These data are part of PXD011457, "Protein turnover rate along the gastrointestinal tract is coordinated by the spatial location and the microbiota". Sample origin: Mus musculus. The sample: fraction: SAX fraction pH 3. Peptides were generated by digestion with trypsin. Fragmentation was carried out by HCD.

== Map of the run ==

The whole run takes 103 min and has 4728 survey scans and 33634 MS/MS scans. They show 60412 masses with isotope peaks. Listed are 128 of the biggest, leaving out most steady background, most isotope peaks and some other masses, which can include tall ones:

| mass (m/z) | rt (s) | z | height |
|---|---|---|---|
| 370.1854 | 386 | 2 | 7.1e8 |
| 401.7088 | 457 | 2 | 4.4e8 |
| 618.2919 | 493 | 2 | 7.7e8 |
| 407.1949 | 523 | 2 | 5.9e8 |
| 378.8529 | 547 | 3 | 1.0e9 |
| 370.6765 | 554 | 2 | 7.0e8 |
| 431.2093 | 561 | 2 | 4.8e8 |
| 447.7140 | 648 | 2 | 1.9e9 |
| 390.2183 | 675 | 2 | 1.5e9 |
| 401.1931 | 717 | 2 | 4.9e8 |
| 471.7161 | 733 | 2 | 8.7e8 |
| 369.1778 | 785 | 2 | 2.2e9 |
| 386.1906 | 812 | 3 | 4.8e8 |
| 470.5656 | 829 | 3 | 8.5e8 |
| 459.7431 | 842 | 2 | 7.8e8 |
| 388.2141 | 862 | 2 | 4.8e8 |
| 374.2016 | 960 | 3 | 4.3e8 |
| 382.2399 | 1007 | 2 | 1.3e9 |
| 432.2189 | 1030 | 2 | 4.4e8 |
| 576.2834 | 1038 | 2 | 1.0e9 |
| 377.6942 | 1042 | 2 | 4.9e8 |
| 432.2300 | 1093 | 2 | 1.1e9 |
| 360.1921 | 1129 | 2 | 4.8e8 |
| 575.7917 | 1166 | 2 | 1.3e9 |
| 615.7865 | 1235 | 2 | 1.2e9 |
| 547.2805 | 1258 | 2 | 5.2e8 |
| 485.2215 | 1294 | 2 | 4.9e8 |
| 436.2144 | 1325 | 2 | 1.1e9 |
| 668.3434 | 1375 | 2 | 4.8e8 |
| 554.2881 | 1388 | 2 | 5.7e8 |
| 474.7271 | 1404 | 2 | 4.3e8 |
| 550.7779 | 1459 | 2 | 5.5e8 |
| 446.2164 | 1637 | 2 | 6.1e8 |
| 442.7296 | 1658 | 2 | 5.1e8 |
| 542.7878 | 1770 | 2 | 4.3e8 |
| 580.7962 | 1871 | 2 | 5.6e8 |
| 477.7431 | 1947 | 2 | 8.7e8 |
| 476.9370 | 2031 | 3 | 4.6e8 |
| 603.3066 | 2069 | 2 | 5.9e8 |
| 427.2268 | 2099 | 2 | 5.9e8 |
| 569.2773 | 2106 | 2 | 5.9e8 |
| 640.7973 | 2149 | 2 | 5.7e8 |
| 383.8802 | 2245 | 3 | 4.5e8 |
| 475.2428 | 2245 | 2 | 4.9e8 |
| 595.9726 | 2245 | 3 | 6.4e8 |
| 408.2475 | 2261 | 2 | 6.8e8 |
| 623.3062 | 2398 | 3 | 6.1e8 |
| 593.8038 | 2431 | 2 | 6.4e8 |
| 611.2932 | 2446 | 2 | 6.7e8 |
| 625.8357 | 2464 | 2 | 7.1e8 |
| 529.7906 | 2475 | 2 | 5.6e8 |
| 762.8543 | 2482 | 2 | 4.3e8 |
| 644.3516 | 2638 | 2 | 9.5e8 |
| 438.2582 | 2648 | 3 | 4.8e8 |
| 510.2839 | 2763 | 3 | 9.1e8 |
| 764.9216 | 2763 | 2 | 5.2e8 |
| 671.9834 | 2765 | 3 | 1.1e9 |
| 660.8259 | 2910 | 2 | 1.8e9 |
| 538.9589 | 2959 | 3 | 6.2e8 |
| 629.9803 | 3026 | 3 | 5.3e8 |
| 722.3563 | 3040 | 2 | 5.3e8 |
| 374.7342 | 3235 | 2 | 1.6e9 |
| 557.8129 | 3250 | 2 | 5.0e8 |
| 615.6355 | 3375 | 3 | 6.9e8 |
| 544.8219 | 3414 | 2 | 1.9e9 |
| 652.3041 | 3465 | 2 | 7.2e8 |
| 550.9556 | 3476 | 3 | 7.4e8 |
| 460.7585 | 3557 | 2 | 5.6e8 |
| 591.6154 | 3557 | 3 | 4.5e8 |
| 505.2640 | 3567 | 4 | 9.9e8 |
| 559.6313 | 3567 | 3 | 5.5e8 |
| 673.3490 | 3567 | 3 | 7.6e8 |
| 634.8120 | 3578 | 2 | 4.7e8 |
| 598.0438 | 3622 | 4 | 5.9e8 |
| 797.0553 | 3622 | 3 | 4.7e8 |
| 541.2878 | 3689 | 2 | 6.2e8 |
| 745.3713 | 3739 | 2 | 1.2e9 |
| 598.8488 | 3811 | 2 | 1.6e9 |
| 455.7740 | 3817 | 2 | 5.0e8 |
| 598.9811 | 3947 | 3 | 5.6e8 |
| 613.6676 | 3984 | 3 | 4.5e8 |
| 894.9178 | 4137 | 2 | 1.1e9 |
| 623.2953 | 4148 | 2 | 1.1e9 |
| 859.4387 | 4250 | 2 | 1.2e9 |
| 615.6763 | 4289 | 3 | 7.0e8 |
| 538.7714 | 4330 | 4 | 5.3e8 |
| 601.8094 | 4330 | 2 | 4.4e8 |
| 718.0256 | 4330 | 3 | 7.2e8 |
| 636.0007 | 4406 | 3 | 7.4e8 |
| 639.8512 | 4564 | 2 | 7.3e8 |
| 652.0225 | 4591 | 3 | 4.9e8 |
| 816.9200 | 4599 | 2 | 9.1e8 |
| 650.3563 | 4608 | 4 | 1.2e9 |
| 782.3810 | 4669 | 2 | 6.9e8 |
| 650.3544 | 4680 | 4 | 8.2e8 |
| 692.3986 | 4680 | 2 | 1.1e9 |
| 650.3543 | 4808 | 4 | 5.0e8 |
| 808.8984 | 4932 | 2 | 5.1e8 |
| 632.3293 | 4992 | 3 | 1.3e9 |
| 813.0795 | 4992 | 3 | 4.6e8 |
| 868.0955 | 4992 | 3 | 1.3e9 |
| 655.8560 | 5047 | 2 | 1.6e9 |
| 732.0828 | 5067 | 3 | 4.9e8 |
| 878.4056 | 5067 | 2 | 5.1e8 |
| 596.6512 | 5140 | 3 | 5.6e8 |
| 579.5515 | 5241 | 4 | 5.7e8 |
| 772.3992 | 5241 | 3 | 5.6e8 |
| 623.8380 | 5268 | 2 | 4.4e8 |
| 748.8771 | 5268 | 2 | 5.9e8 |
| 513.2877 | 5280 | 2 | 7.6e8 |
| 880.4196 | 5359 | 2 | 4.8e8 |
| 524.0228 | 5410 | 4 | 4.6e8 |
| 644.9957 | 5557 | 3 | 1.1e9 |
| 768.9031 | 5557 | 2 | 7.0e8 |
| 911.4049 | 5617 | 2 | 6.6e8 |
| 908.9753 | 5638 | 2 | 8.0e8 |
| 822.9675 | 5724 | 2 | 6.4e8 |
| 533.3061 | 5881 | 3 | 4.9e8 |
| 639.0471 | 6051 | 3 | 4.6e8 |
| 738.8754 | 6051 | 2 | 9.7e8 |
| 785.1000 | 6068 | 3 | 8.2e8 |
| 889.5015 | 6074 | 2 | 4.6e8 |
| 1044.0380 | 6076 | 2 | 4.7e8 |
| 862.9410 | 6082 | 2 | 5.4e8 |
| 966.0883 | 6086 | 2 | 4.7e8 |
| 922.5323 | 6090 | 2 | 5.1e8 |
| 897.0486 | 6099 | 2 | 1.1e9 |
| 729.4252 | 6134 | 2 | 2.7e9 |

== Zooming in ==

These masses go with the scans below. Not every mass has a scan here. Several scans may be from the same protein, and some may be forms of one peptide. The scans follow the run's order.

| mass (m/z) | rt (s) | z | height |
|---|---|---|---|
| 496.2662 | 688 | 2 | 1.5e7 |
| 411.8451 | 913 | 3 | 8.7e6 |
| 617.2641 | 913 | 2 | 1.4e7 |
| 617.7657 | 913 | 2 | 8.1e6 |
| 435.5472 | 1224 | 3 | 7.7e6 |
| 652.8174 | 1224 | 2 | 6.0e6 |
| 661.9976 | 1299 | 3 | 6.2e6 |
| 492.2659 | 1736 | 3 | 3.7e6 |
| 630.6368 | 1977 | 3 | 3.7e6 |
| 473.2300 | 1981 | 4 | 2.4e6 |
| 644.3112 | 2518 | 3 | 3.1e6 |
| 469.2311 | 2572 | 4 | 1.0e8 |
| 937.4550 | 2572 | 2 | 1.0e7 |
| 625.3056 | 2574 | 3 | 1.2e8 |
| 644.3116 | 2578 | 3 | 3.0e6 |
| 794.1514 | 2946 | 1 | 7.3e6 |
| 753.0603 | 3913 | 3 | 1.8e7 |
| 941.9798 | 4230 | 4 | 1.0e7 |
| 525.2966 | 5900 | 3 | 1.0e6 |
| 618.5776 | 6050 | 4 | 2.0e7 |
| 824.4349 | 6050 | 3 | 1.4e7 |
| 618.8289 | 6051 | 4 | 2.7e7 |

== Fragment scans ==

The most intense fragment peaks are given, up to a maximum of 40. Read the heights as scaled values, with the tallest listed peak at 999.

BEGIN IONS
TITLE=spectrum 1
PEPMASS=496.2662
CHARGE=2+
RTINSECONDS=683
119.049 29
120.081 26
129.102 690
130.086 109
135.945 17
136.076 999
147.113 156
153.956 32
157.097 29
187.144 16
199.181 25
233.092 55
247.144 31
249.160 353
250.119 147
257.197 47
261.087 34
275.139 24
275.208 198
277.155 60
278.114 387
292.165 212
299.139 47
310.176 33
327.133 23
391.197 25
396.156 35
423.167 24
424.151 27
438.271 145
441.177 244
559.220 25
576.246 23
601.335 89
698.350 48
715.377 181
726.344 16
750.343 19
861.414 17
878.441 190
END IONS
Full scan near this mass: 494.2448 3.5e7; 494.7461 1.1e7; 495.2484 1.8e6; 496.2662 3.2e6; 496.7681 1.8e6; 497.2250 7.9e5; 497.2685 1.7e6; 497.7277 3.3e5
Proposed peptide: IYNYYKK
Conf.: 0.99
Fragment ions: 147.113 y1+ +K | 275.208 y2+ +K | 438.271 y3+ +Y | 601.335 y4+ +Y | 715.377 y5+ +N | 878.441 y6+ +Y | 277.155 b2+ +IY | 391.197 b3+ +N | 129.102 y1-H2O+ | 130.086 y1-NH3+ | 257.197 y2-H2O+ | 698.350 y5-NH3+ | 861.414 y6-NH3+ | 249.160 a2+ | 250.119 YN-CO internal | 278.114 YN internal | 292.165 YK internal | 299.139 YY-CO internal | 327.133 YY internal | 441.177 YNY internal | 136.076 Imm-Y

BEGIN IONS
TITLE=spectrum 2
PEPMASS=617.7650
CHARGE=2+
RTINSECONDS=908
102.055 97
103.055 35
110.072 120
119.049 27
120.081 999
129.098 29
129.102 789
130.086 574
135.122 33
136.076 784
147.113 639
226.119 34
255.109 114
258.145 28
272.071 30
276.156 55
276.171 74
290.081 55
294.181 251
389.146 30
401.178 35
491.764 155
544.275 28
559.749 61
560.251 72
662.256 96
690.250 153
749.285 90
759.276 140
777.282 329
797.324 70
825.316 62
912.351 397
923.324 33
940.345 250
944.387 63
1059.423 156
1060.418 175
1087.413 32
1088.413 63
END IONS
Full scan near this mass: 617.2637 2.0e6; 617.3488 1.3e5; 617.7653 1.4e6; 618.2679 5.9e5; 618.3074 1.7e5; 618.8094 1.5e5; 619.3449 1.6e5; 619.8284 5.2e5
Proposed peptide: DREC[Carbamidomethyl]ESYFK as its M+1 isotope
Conf.: 0.99
Fragment ions: 147.113 y1+ +K | 294.181 y2+ +F | 544.275 y4+ +SY | 559.749 y8++ | 401.178 b3+ +DRE | 690.250 b5+ +C[Carbamidomethyl]E | 777.282 b6+ +S | 389.146 b6++ | 940.345 b7+ +Y | 1087.413 b8+ +F | 129.102 y1-H2O+ | 130.086 y1-NH3+ | 276.171 y2-H2O+ | 944.387 y7-H2O+ | 255.109 b2-NH3+ | 759.276 b6-H2O+ | 923.324 b7-NH3+ | 662.256 a5+ | 749.285 a6+ | 912.351 a7+ | 1059.423 a8+ | 272.071 EC[Carbamidomethyl]-H2O internal | 290.081 EC[Carbamidomethyl] internal | 102.055 Imm-E | 120.081 Imm-F | 136.076 Imm-Y | 560.251 y8++ isotope | 1060.418 a8+ isotope | 1088.413 b8+ isotope

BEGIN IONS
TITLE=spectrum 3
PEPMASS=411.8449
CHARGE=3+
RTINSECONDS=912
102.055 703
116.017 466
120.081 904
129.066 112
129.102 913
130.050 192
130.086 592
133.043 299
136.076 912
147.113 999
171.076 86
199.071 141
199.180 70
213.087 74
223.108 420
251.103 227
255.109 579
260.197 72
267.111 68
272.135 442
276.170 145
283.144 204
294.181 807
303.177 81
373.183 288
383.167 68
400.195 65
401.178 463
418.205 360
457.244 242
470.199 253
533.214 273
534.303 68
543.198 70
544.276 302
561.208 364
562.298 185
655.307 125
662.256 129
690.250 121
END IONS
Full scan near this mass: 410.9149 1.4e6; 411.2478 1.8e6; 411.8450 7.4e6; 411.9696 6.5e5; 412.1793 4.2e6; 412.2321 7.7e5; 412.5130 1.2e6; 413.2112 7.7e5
Proposed peptide: DREC[Carbamidomethyl]ESYFK
Conf.: 0.99
Fragment ions: 147.113 y1+ +K | 294.181 y2+ +F | 457.244 y3+ +Y | 544.276 y4+ +S | 272.135 b2+ +DR | 401.178 b3+ +E | 561.208 b4+ +C[Carbamidomethyl] | 690.250 b5+ +E | 129.102 y1-H2O+ | 130.086 y1-NH3+ | 276.170 y2-H2O+ | 655.307 y5-H2O+ | 255.109 b2-NH3+ | 383.167 b3-H2O+ | 543.198 b4-H2O+ | 373.183 a3+ | 533.214 a4+ | 662.256 a5+ | 223.108 SY-CO internal | 251.103 SY internal | 102.055 Imm-E | 120.081 Imm-F | 133.043 Imm-C(cam) | 136.076 Imm-Y

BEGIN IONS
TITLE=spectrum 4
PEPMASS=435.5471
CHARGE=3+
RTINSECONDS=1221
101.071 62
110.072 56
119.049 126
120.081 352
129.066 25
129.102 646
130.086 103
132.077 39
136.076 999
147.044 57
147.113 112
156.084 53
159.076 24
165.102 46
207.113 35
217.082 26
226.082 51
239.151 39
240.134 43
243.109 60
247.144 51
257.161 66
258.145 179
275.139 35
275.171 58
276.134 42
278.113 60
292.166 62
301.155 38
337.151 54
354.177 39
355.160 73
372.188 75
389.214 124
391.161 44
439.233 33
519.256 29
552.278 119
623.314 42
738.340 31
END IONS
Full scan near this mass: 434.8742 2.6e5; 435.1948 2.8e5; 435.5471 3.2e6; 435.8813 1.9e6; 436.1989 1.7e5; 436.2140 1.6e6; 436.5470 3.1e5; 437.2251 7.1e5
Proposed peptide: YKFQDAYNQK
Conf.: 0.99
Fragment ions: 147.113 y1+ +K | 275.171 y2+ +Q | 389.214 y3+ +N | 552.278 y4+ +Y | 623.314 y5+ +A | 738.340 y6+ +D | 292.166 b2+ +YK | 439.233 b3+ +F | 129.102 y1-H2O+ | 130.086 y1-NH3+ | 257.161 y2-H2O+ | 258.145 y2-NH3+ | 372.188 y3-NH3+ | 275.139 b2-NH3+ | 243.109 NQ internal | 276.134 FQ internal | 278.113 YN internal | 391.161 FQD internal | 519.256 KFQD internal | 101.071 Imm-Q | 120.081 Imm-F | 136.076 Imm-Y

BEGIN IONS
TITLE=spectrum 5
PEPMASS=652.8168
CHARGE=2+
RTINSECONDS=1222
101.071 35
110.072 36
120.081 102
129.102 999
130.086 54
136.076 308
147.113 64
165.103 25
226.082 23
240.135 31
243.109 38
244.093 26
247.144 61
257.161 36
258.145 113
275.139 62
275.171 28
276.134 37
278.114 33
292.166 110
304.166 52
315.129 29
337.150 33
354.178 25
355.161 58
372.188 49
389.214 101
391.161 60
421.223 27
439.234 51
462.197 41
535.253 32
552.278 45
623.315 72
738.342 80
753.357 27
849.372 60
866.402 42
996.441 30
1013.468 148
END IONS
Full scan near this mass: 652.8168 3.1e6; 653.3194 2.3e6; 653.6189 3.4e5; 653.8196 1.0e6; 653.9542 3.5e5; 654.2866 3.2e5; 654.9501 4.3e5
The same neutral mass as scan 4, at another charge and at about the same time. Shared peaks include scan 4's b2+, b3+, y1+, y2+, y3+, y4+, y5+ and y6+.
Proposed peptide: YKFQDAYNQK
Conf.: 0.99
Fragment ions: 147.113 y1+ +K | 275.171 y2+ +Q | 389.214 y3+ +N | 552.278 y4+ +Y | 623.315 y5+ +A | 738.342 y6+ +D | 866.402 y7+ +Q | 1013.468 y8+ +F | 292.166 b2+ +YK | 439.234 b3+ +F | 753.357 b6+ +QDA | 129.102 y1-H2O+ | 130.086 y1-NH3+ | 257.161 y2-H2O+ | 258.145 y2-NH3+ | 372.188 y3-NH3+ | 535.253 y4-NH3+ | 849.372 y7-NH3+ | 996.441 y8-NH3+ | 275.139 b2-NH3+ | 421.223 b3-H2O+ | 243.109 NQ internal | 244.093 QD internal | 276.134 FQ internal | 278.114 YN internal | 315.129 QDA internal | 391.161 FQD internal | 462.197 FQDA internal | 101.071 Imm-Q | 120.081 Imm-F | 136.076 Imm-Y

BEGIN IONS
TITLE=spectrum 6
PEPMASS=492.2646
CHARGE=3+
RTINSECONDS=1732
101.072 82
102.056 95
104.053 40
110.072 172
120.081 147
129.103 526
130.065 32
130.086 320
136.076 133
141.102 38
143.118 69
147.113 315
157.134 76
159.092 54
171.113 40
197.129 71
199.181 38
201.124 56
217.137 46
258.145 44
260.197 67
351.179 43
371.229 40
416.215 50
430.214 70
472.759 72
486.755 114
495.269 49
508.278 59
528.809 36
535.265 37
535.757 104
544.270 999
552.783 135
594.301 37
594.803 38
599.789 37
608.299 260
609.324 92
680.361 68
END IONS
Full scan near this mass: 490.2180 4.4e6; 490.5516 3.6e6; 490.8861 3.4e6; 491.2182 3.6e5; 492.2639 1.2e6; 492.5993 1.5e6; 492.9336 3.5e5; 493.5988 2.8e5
Proposed peptide: RQRMESALDQLK
Conf.: 0.99
Fragment ions: 147.113 y1+ +K | 260.197 y2+ +L | 351.179 b5++ | 430.214 b7++ +SA | 486.755 b8++ +L | 544.270 b9++ +D | 608.299 b10++ +Q | 129.103 y1-H2O+ | 130.086 y1-NH3+ | 371.229 y3-NH3+ | 535.265 b9-H2O++ | 535.757 b9-NH3++ | 599.789 b10-NH3++ | 101.072 Imm-Q | 102.056 Imm-E | 104.053 Imm-M

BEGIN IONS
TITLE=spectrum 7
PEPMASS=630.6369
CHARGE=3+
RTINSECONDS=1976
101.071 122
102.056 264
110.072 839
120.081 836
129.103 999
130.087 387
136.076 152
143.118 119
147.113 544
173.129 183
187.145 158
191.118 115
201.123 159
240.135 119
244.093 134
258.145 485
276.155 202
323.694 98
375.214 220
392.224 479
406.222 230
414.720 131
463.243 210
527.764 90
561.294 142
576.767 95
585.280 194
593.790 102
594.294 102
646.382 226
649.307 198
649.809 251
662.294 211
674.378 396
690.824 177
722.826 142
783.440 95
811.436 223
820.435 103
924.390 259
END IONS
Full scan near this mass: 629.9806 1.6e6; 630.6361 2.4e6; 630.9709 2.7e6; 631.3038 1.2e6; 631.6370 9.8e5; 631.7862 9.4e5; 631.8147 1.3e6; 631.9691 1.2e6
Proposed peptide: AFRWLHNEDQM[Oxidation]AVEK
Conf.: 0.99
Fragment ions: 147.113 y1+ +K | 276.155 y2+ +E | 375.214 b3+ +AFR | 561.294 b4+ +W | 674.378 b5+ +L | 811.436 b6+ +H | 406.222 b6++ | 463.243 b7++ +N | 527.764 b8++ +E | 585.280 b9++ +D | 649.307 b10++ +Q | 722.826 b11++ +M[Oxidation] | 129.103 y1-H2O+ | 130.087 y1-NH3+ | 258.145 y2-H2O+ | 576.767 b9-NH3++ | 191.118 a2+ | 646.382 a5+ | 783.440 a6+ | 244.093 NE internal | 101.071 Imm-Q | 102.056 Imm-E | 110.072 Imm-H | 120.081 Imm-F | 649.809 b10++ isotope

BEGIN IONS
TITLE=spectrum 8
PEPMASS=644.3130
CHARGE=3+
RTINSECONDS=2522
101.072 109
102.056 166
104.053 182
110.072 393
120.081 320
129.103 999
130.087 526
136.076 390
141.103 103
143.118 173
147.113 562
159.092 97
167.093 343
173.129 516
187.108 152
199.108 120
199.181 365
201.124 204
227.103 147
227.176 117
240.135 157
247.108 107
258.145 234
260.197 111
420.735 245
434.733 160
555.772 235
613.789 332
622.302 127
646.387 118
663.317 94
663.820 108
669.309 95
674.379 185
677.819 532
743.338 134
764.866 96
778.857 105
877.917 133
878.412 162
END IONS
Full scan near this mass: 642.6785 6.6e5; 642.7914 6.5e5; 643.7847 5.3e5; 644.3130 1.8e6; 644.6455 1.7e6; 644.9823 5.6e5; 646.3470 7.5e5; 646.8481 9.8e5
Compared with scan 7, the neutral mass is about 41.03 Da heavier. Recurring here: scan 7's b5+ and y1+. Shifted by that mass, divided by the ion's charge: that scan's b11++ to 743.338.
Proposed peptide: AFRWLH[Carbamidomethyl]NEDQMAVEK
Conf.: 0.80
Fragment ions: 147.113 y1+ +K | 674.379 b5+ | 434.733 b6++ +H[Carbamidomethyl] | 613.789 b9++ +NED | 677.819 b10++ +Q | 743.338 b11++ +M | 778.857 b12++ +A | 129.103 y1-H2O+ | 130.087 y1-NH3+ | 258.145 y2-H2O+ | 669.309 b10-NH3++ | 646.387 a5+ | 101.072 Imm-Q | 102.056 Imm-E | 104.053 Imm-M | 110.072 Imm-H | 120.081 Imm-F | 159.092 Imm-W

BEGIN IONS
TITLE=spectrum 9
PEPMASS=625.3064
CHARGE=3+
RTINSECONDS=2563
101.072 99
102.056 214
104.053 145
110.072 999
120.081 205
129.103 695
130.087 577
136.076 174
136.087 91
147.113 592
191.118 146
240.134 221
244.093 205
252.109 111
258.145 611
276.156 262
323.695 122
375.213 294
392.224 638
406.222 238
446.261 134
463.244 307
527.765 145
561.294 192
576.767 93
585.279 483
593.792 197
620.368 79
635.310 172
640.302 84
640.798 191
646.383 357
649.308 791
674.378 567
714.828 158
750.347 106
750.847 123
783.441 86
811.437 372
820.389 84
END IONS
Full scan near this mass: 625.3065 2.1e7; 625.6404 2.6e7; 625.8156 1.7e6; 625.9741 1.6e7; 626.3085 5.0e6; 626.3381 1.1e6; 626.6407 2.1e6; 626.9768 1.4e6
Compared with scan 7, this peptide measures about 15.99 Da lighter. Recurring here: that scan's b6+, b6++, b7++, b8++, b9++, b10++, y1+ and y2+. Moved by the same mass, divided by the ion's charge: scan 7's b11++ to 714.828.
Proposed peptide: AFRWLHNEDQMAVEK
Conf.: 0.99
Fragment ions: 147.113 y1+ +K | 276.156 y2+ +E | 446.261 y4+ +AV | 820.389 y7+ +DQM | 375.213 b3+ +AFR | 561.294 b4+ +W | 674.378 b5+ +L | 811.437 b6+ +H | 406.222 b6++ | 463.244 b7++ +N | 527.765 b8++ +E | 585.279 b9++ +D | 649.308 b10++ +Q | 714.828 b11++ +M | 750.347 b12++ +A | 129.103 y1-H2O+ | 130.087 y1-NH3+ | 258.145 y2-H2O+ | 576.767 b9-NH3++ | 640.302 b10-H2O++ | 640.798 b10-NH3++ | 191.118 a2+ | 646.383 a5+ | 783.441 a6+ | 244.093 NE internal | 252.109 HN internal | 101.072 Imm-Q | 102.056 Imm-E | 104.053 Imm-M | 110.072 Imm-H | 120.081 Imm-F | 750.847 b12++ isotope

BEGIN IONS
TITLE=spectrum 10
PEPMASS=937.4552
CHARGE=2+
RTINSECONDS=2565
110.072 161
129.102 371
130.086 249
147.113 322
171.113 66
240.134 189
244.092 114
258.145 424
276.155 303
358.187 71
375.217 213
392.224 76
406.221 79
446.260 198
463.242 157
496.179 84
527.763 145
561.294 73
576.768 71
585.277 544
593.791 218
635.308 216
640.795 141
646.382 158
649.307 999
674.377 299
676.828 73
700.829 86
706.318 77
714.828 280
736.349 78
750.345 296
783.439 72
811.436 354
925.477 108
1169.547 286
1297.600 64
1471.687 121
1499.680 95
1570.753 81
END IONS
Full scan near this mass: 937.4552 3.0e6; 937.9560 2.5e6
Same neutral mass as scan 9, at another charge and at about the same time. Recurring here: that scan's b8++, b9++, b10++, b11++, b12++, y1+, y2+ and y4+.
Proposed peptide: AFRWLHNEDQMAVEK
Conf.: 0.99
Fragment ions: 147.113 y1+ +K | 276.155 y2+ +E | 446.260 y4+ +AV | 375.217 b3+ +AFR | 561.294 b4+ +W | 674.377 b5+ +L | 811.436 b6+ +H | 925.477 b7+ +N | 463.242 b7++ | 527.763 b8++ +E | 1169.547 b9+ +D | 585.277 b9++ | 1297.600 b10+ +Q | 649.307 b10++ | 714.828 b11++ +M | 1499.680 b12+ +A | 750.345 b12++ | 129.102 y1-H2O+ | 130.086 y1-NH3+ | 258.145 y2-H2O+ | 358.187 b3-NH3+ | 576.768 b9-NH3++ | 640.795 b10-NH3++ | 706.318 b11-NH3++ | 646.382 a5+ | 783.439 a6+ | 1471.687 a12+ | 171.113 AV internal | 244.092 NE internal | 496.179 HNED internal | 110.072 Imm-H

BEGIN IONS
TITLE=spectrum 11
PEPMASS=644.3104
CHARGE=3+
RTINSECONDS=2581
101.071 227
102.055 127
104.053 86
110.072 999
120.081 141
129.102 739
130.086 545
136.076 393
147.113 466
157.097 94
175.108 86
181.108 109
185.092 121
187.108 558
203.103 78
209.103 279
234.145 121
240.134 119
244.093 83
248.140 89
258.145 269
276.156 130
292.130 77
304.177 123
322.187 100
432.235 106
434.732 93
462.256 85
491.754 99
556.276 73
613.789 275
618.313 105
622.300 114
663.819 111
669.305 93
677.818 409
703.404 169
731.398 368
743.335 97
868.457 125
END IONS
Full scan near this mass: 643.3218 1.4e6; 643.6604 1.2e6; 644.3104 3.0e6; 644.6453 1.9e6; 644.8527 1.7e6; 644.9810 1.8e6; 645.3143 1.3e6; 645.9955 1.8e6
Compared with scan 9, this peptide measures about 57.01 Da heavier. Shared peaks include scan 9's y1+ and y2+. Shifted by that mass, divided by the ion's charge: that scan's b3+ to 432.235, b4+ to 618.313, b5+ to 731.398, b6+ to 868.457, b6++ to 434.732.
Proposed peptide: [Carbamidomethyl]-AFRWLHNEDQMAVEK
Conf.: 0.70
Fragment ions: 147.113 y1+ +K | 276.156 y2+ +E | 432.235 b3+ +[Carbamidomethyl]-AFR | 618.313 b4+ +W | 731.398 b5+ +L | 868.457 b6+ +H | 434.732 b6++ | 491.754 b7++ +N | 556.276 b8++ +E | 613.789 b9++ +D | 677.818 b10++ +Q | 743.335 b11++ +M | 129.102 y1-H2O+ | 130.086 y1-NH3+ | 258.145 y2-H2O+ | 669.305 b10-NH3++ | 101.071 a1+ | 248.140 a2+ | 703.404 a5+ | 244.093 NE internal | 304.177 FR internal | 102.055 Imm-E | 104.053 Imm-M | 110.072 Imm-H | 120.081 Imm-F

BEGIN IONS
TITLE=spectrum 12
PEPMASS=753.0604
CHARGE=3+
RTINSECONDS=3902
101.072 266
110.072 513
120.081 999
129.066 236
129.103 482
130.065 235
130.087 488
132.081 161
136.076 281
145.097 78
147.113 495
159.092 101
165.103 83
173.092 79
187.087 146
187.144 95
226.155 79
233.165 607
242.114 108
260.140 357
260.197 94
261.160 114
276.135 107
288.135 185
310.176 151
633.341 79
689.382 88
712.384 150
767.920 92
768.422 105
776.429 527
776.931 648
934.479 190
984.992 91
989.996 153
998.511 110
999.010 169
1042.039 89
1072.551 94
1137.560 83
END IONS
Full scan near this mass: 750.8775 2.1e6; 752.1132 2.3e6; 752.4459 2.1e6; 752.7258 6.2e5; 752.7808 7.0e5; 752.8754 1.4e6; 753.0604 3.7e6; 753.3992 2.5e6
Proposed peptide: LFQSNDPTLRRMC[Carbamidomethyl]YLTIK as its M+1 isotope
Conf.: 0.90
Fragment ions: 147.113 y1+ +K | 260.197 y2+ +I | 776.429 y12++ | 934.479 y15++ +SND | 998.511 y16++ +Q | 261.160 b2+ +LF | 129.103 y1-H2O+ | 130.087 y1-NH3+ | 767.920 y12-NH3++ | 989.996 b16-H2O++ | 233.165 a2+ | 276.135 FQ internal | 101.072 Imm-Q | 120.081 Imm-F | 136.076 Imm-Y | 768.422 y12-NH3++ isotope | 776.931 y12++ isotope | 999.010 y16++ isotope

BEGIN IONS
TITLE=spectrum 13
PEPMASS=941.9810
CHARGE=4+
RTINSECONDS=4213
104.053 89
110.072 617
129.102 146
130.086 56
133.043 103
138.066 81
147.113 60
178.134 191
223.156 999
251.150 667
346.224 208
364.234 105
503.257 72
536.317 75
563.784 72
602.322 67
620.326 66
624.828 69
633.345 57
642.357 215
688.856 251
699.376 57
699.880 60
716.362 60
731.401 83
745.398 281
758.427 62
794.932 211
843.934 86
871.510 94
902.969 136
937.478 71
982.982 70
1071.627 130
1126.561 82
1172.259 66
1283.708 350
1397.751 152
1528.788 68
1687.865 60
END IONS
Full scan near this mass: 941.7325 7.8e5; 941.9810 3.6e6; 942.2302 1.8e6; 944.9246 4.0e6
Proposed peptide: HIITTTRSHSNQLVTDC[Carbamidomethyl]ISAMNPDTVLRVGGAGNK as its M+1 isotope
Conf.: 0.99
Fragment ions: 147.113 y1+ +K | 503.257 y6+ | 602.322 y7+ +V | 758.427 y8+ +R | 871.510 y9+ +L | 1071.627 y11+ +TV | 536.317 y11++ | 1283.708 y13+ +PD | 642.357 y13++ | 1397.751 y14+ +N | 699.376 y14++ | 1528.788 y15+ +M | 843.934 y17++ +SA | 251.150 b2+ +HI | 364.234 b3+ +I | 624.828 b11++ | 688.856 b12++ +Q | 745.398 b13++ +L | 794.932 b14++ +V | 902.969 b16++ +TD | 982.982 b17++ +C[Carbamidomethyl] | 129.102 y1-H2O+ | 130.086 y1-NH3+ | 346.224 b3-H2O+ | 223.156 a2+ | 937.478 precursor-NH3++++ | 104.053 Imm-M | 110.072 Imm-H | 133.043 Imm-C(cam) | 699.880 y14++ isotope

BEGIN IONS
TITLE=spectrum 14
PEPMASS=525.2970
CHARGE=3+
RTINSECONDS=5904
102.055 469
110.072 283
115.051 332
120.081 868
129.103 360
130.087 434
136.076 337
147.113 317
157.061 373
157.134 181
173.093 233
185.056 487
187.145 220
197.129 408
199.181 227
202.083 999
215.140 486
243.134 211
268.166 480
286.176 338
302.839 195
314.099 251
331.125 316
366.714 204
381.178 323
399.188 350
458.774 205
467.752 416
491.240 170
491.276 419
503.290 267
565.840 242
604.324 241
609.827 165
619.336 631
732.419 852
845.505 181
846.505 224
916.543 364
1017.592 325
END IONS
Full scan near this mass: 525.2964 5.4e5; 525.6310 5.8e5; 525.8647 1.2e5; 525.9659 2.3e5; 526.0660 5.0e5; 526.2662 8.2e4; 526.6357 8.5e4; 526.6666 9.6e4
Proposed peptide: SNEILTAIIQGMRK
Conf.: 0.99
Fragment ions: 147.113 y1+ +K | 491.276 y4+ +GMR | 619.336 y5+ +Q | 732.419 y6+ +I | 366.714 y6++ | 845.505 y7+ +I | 916.543 y8+ +A | 458.774 y8++ | 1017.592 y9+ +T | 565.840 y10++ +L | 202.083 b2+ +SN | 331.125 b3+ +E | 129.103 y1-H2O+ | 130.087 y1-NH3+ | 185.056 b2-NH3+ | 314.099 b3-NH3+ | 173.093 TA internal | 187.145 LT-CO internal | 197.129 LT-H2O internal | 215.140 LT internal | 243.134 EI internal | 268.166 LTA-H2O internal | 286.176 LTA internal | 102.055 Imm-E

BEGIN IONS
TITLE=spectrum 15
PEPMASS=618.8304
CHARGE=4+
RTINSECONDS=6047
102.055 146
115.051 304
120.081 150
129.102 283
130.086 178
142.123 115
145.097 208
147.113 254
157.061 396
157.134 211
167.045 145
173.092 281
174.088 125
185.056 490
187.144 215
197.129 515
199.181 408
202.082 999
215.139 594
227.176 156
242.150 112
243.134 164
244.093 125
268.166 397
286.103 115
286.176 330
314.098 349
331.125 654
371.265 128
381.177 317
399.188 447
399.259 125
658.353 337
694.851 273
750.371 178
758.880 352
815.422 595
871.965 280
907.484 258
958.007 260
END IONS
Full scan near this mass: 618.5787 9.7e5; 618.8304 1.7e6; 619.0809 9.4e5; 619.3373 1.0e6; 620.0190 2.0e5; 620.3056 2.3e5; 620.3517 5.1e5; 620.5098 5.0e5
Proposed peptide: SNEILTAIIQGMRKEEPSNNVK as its M+1 isotope
Conf.: 0.90
Fragment ions: 147.113 y1+ +K | 694.851 y12++ | 758.880 y13++ +Q | 815.422 y14++ +I | 871.965 y15++ +I | 958.007 y17++ +TA | 202.082 b2+ +SN | 331.125 b3+ +E | 907.484 b16++ | 129.102 y1-H2O+ | 130.086 y1-NH3+ | 750.371 y13-NH3++ | 185.056 b2-NH3+ | 314.098 b3-NH3+ | 174.088 a2+ | 145.097 TA-CO internal | 173.092 TA internal | 187.144 LT-CO internal | 197.129 LT-H2O internal | 199.181 IL-CO internal | 215.139 LT internal | 227.176 IL internal | 242.150 IQ internal | 243.134 EI internal | 244.093 NE internal | 268.166 LTA-H2O internal | 286.176 LTA internal | 399.259 ILTA internal | 102.055 Imm-E

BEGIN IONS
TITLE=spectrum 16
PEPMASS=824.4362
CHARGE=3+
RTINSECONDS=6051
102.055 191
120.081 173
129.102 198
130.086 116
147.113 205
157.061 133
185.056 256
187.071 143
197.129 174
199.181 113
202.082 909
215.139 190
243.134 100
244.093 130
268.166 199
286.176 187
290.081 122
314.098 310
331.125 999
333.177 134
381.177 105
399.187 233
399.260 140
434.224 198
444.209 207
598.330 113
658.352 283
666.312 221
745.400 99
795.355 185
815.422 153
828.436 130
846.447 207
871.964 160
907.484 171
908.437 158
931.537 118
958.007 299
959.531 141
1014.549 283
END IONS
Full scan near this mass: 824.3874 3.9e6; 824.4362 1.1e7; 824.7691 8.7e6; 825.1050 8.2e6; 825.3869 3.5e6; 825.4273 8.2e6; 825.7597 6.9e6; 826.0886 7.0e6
Against scan 14, this peptide measures about 897.42 Da heavier. Shared peaks include that scan's b2+, b3+ and y1+. Moved by the same mass, divided by the ion's charge: that scan's y6++ to 815.422 (y14++ here), y10++ to 1014.549 (y18++ here).
Proposed peptide: SNEILTAIIQGMRKEEPSNNVK
Conf.: 0.90
Fragment ions: 147.113 y1+ +K | 815.422 y14++ | 871.964 y15++ +I | 958.007 y17++ +TA | 1014.549 y18++ +L | 202.082 b2+ +SN | 331.125 b3+ +E | 444.209 b4+ +I | 907.484 b16++ | 129.102 y1-H2O+ | 130.086 y1-NH3+ | 185.056 b2-NH3+ | 314.098 b3-NH3+ | 197.129 LT-H2O internal | 215.139 LT internal | 243.134 EI internal | 244.093 NE internal | 268.166 LTA-H2O internal | 286.176 LTA internal | 399.260 ILTA internal | 102.055 Imm-E
Probable co-eluting peptide: VVRNEFTLGEEC[Carbamidomethyl]ELETMTGEK (3+), giving 333.177 y3+ | 434.224 y4+ | 598.330 b5+ | 666.312 y6+ | 745.400 b6+ | 795.355 y7+ | 846.447 b7+ | 908.437 y8+ | 959.531 b8+

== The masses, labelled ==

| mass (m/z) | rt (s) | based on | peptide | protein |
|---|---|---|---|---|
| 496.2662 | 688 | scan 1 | IYNYYKK | Taldo1 |
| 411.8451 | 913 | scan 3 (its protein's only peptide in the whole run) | DREC[Carbamidomethyl]ESYFK | Gzmb (rests on one peptide) |
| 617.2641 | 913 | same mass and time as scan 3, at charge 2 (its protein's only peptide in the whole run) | DREC[Carbamidomethyl]ESYFK | Gzmb (rests on one peptide) |
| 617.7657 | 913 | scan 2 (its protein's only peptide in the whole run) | DREC[Carbamidomethyl]ESYFK as its M+1 isotope | Gzmb (rests on one peptide) |
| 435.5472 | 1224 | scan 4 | YKFQDAYNQK | B4galnt2 |
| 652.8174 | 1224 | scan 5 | YKFQDAYNQK | B4galnt2 |
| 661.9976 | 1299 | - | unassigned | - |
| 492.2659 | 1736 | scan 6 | RQRMESALDQLK | Taldo1 |
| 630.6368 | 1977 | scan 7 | AFRWLHNEDQM[Oxidation]AVEK | Taldo1 |
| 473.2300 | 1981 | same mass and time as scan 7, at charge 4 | AFRWLHNEDQM[Oxidation]AVEK | Taldo1 |
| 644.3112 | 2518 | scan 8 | AFRWLH[Carbamidomethyl]NEDQMAVEK (uncertain) | Taldo1, if the peptide is right |
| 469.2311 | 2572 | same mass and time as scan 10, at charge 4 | AFRWLHNEDQMAVEK | Taldo1 |
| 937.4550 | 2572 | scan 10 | AFRWLHNEDQMAVEK | Taldo1 |
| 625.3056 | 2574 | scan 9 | AFRWLHNEDQMAVEK | Taldo1 |
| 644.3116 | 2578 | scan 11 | [Carbamidomethyl]-AFRWLHNEDQMAVEK (uncertain) | Taldo1, if the peptide is right |
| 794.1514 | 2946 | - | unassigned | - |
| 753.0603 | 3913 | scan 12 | LFQSNDPTLRRMC[Carbamidomethyl]YLTIK as its M+1 isotope | Copg1 |
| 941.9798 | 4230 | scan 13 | HIITTTRSHSNQLVTDC[Carbamidomethyl]ISAMNPDTVLRVGGAGNK as its M+1 isotope | Bpnt1 |
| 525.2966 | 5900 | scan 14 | SNEILTAIIQGMRK | Kpnb1 |
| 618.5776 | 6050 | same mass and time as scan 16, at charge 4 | SNEILTAIIQGMRKEEPSNNVK | Kpnb1 |
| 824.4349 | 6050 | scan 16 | SNEILTAIIQGMRKEEPSNNVK | Kpnb1 |
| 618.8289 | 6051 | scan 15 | SNEILTAIIQGMRKEEPSNNVK as its M+1 isotope | Kpnb1 |

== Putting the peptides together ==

- Scans 1, 6, 7, 9 and 10: 3 peptides of Transaldolase (Taldo1, Q93092). These scans cover residues 8-19, 220-226 and 293-307 of its 337 residues. Scans 8 and 11 may belong here too.
- Scans 14, 15 and 16: 2 peptides of Importin subunit beta-1 (Kpnb1, P70168). These scans cover residues 170-191 of its 876 residues.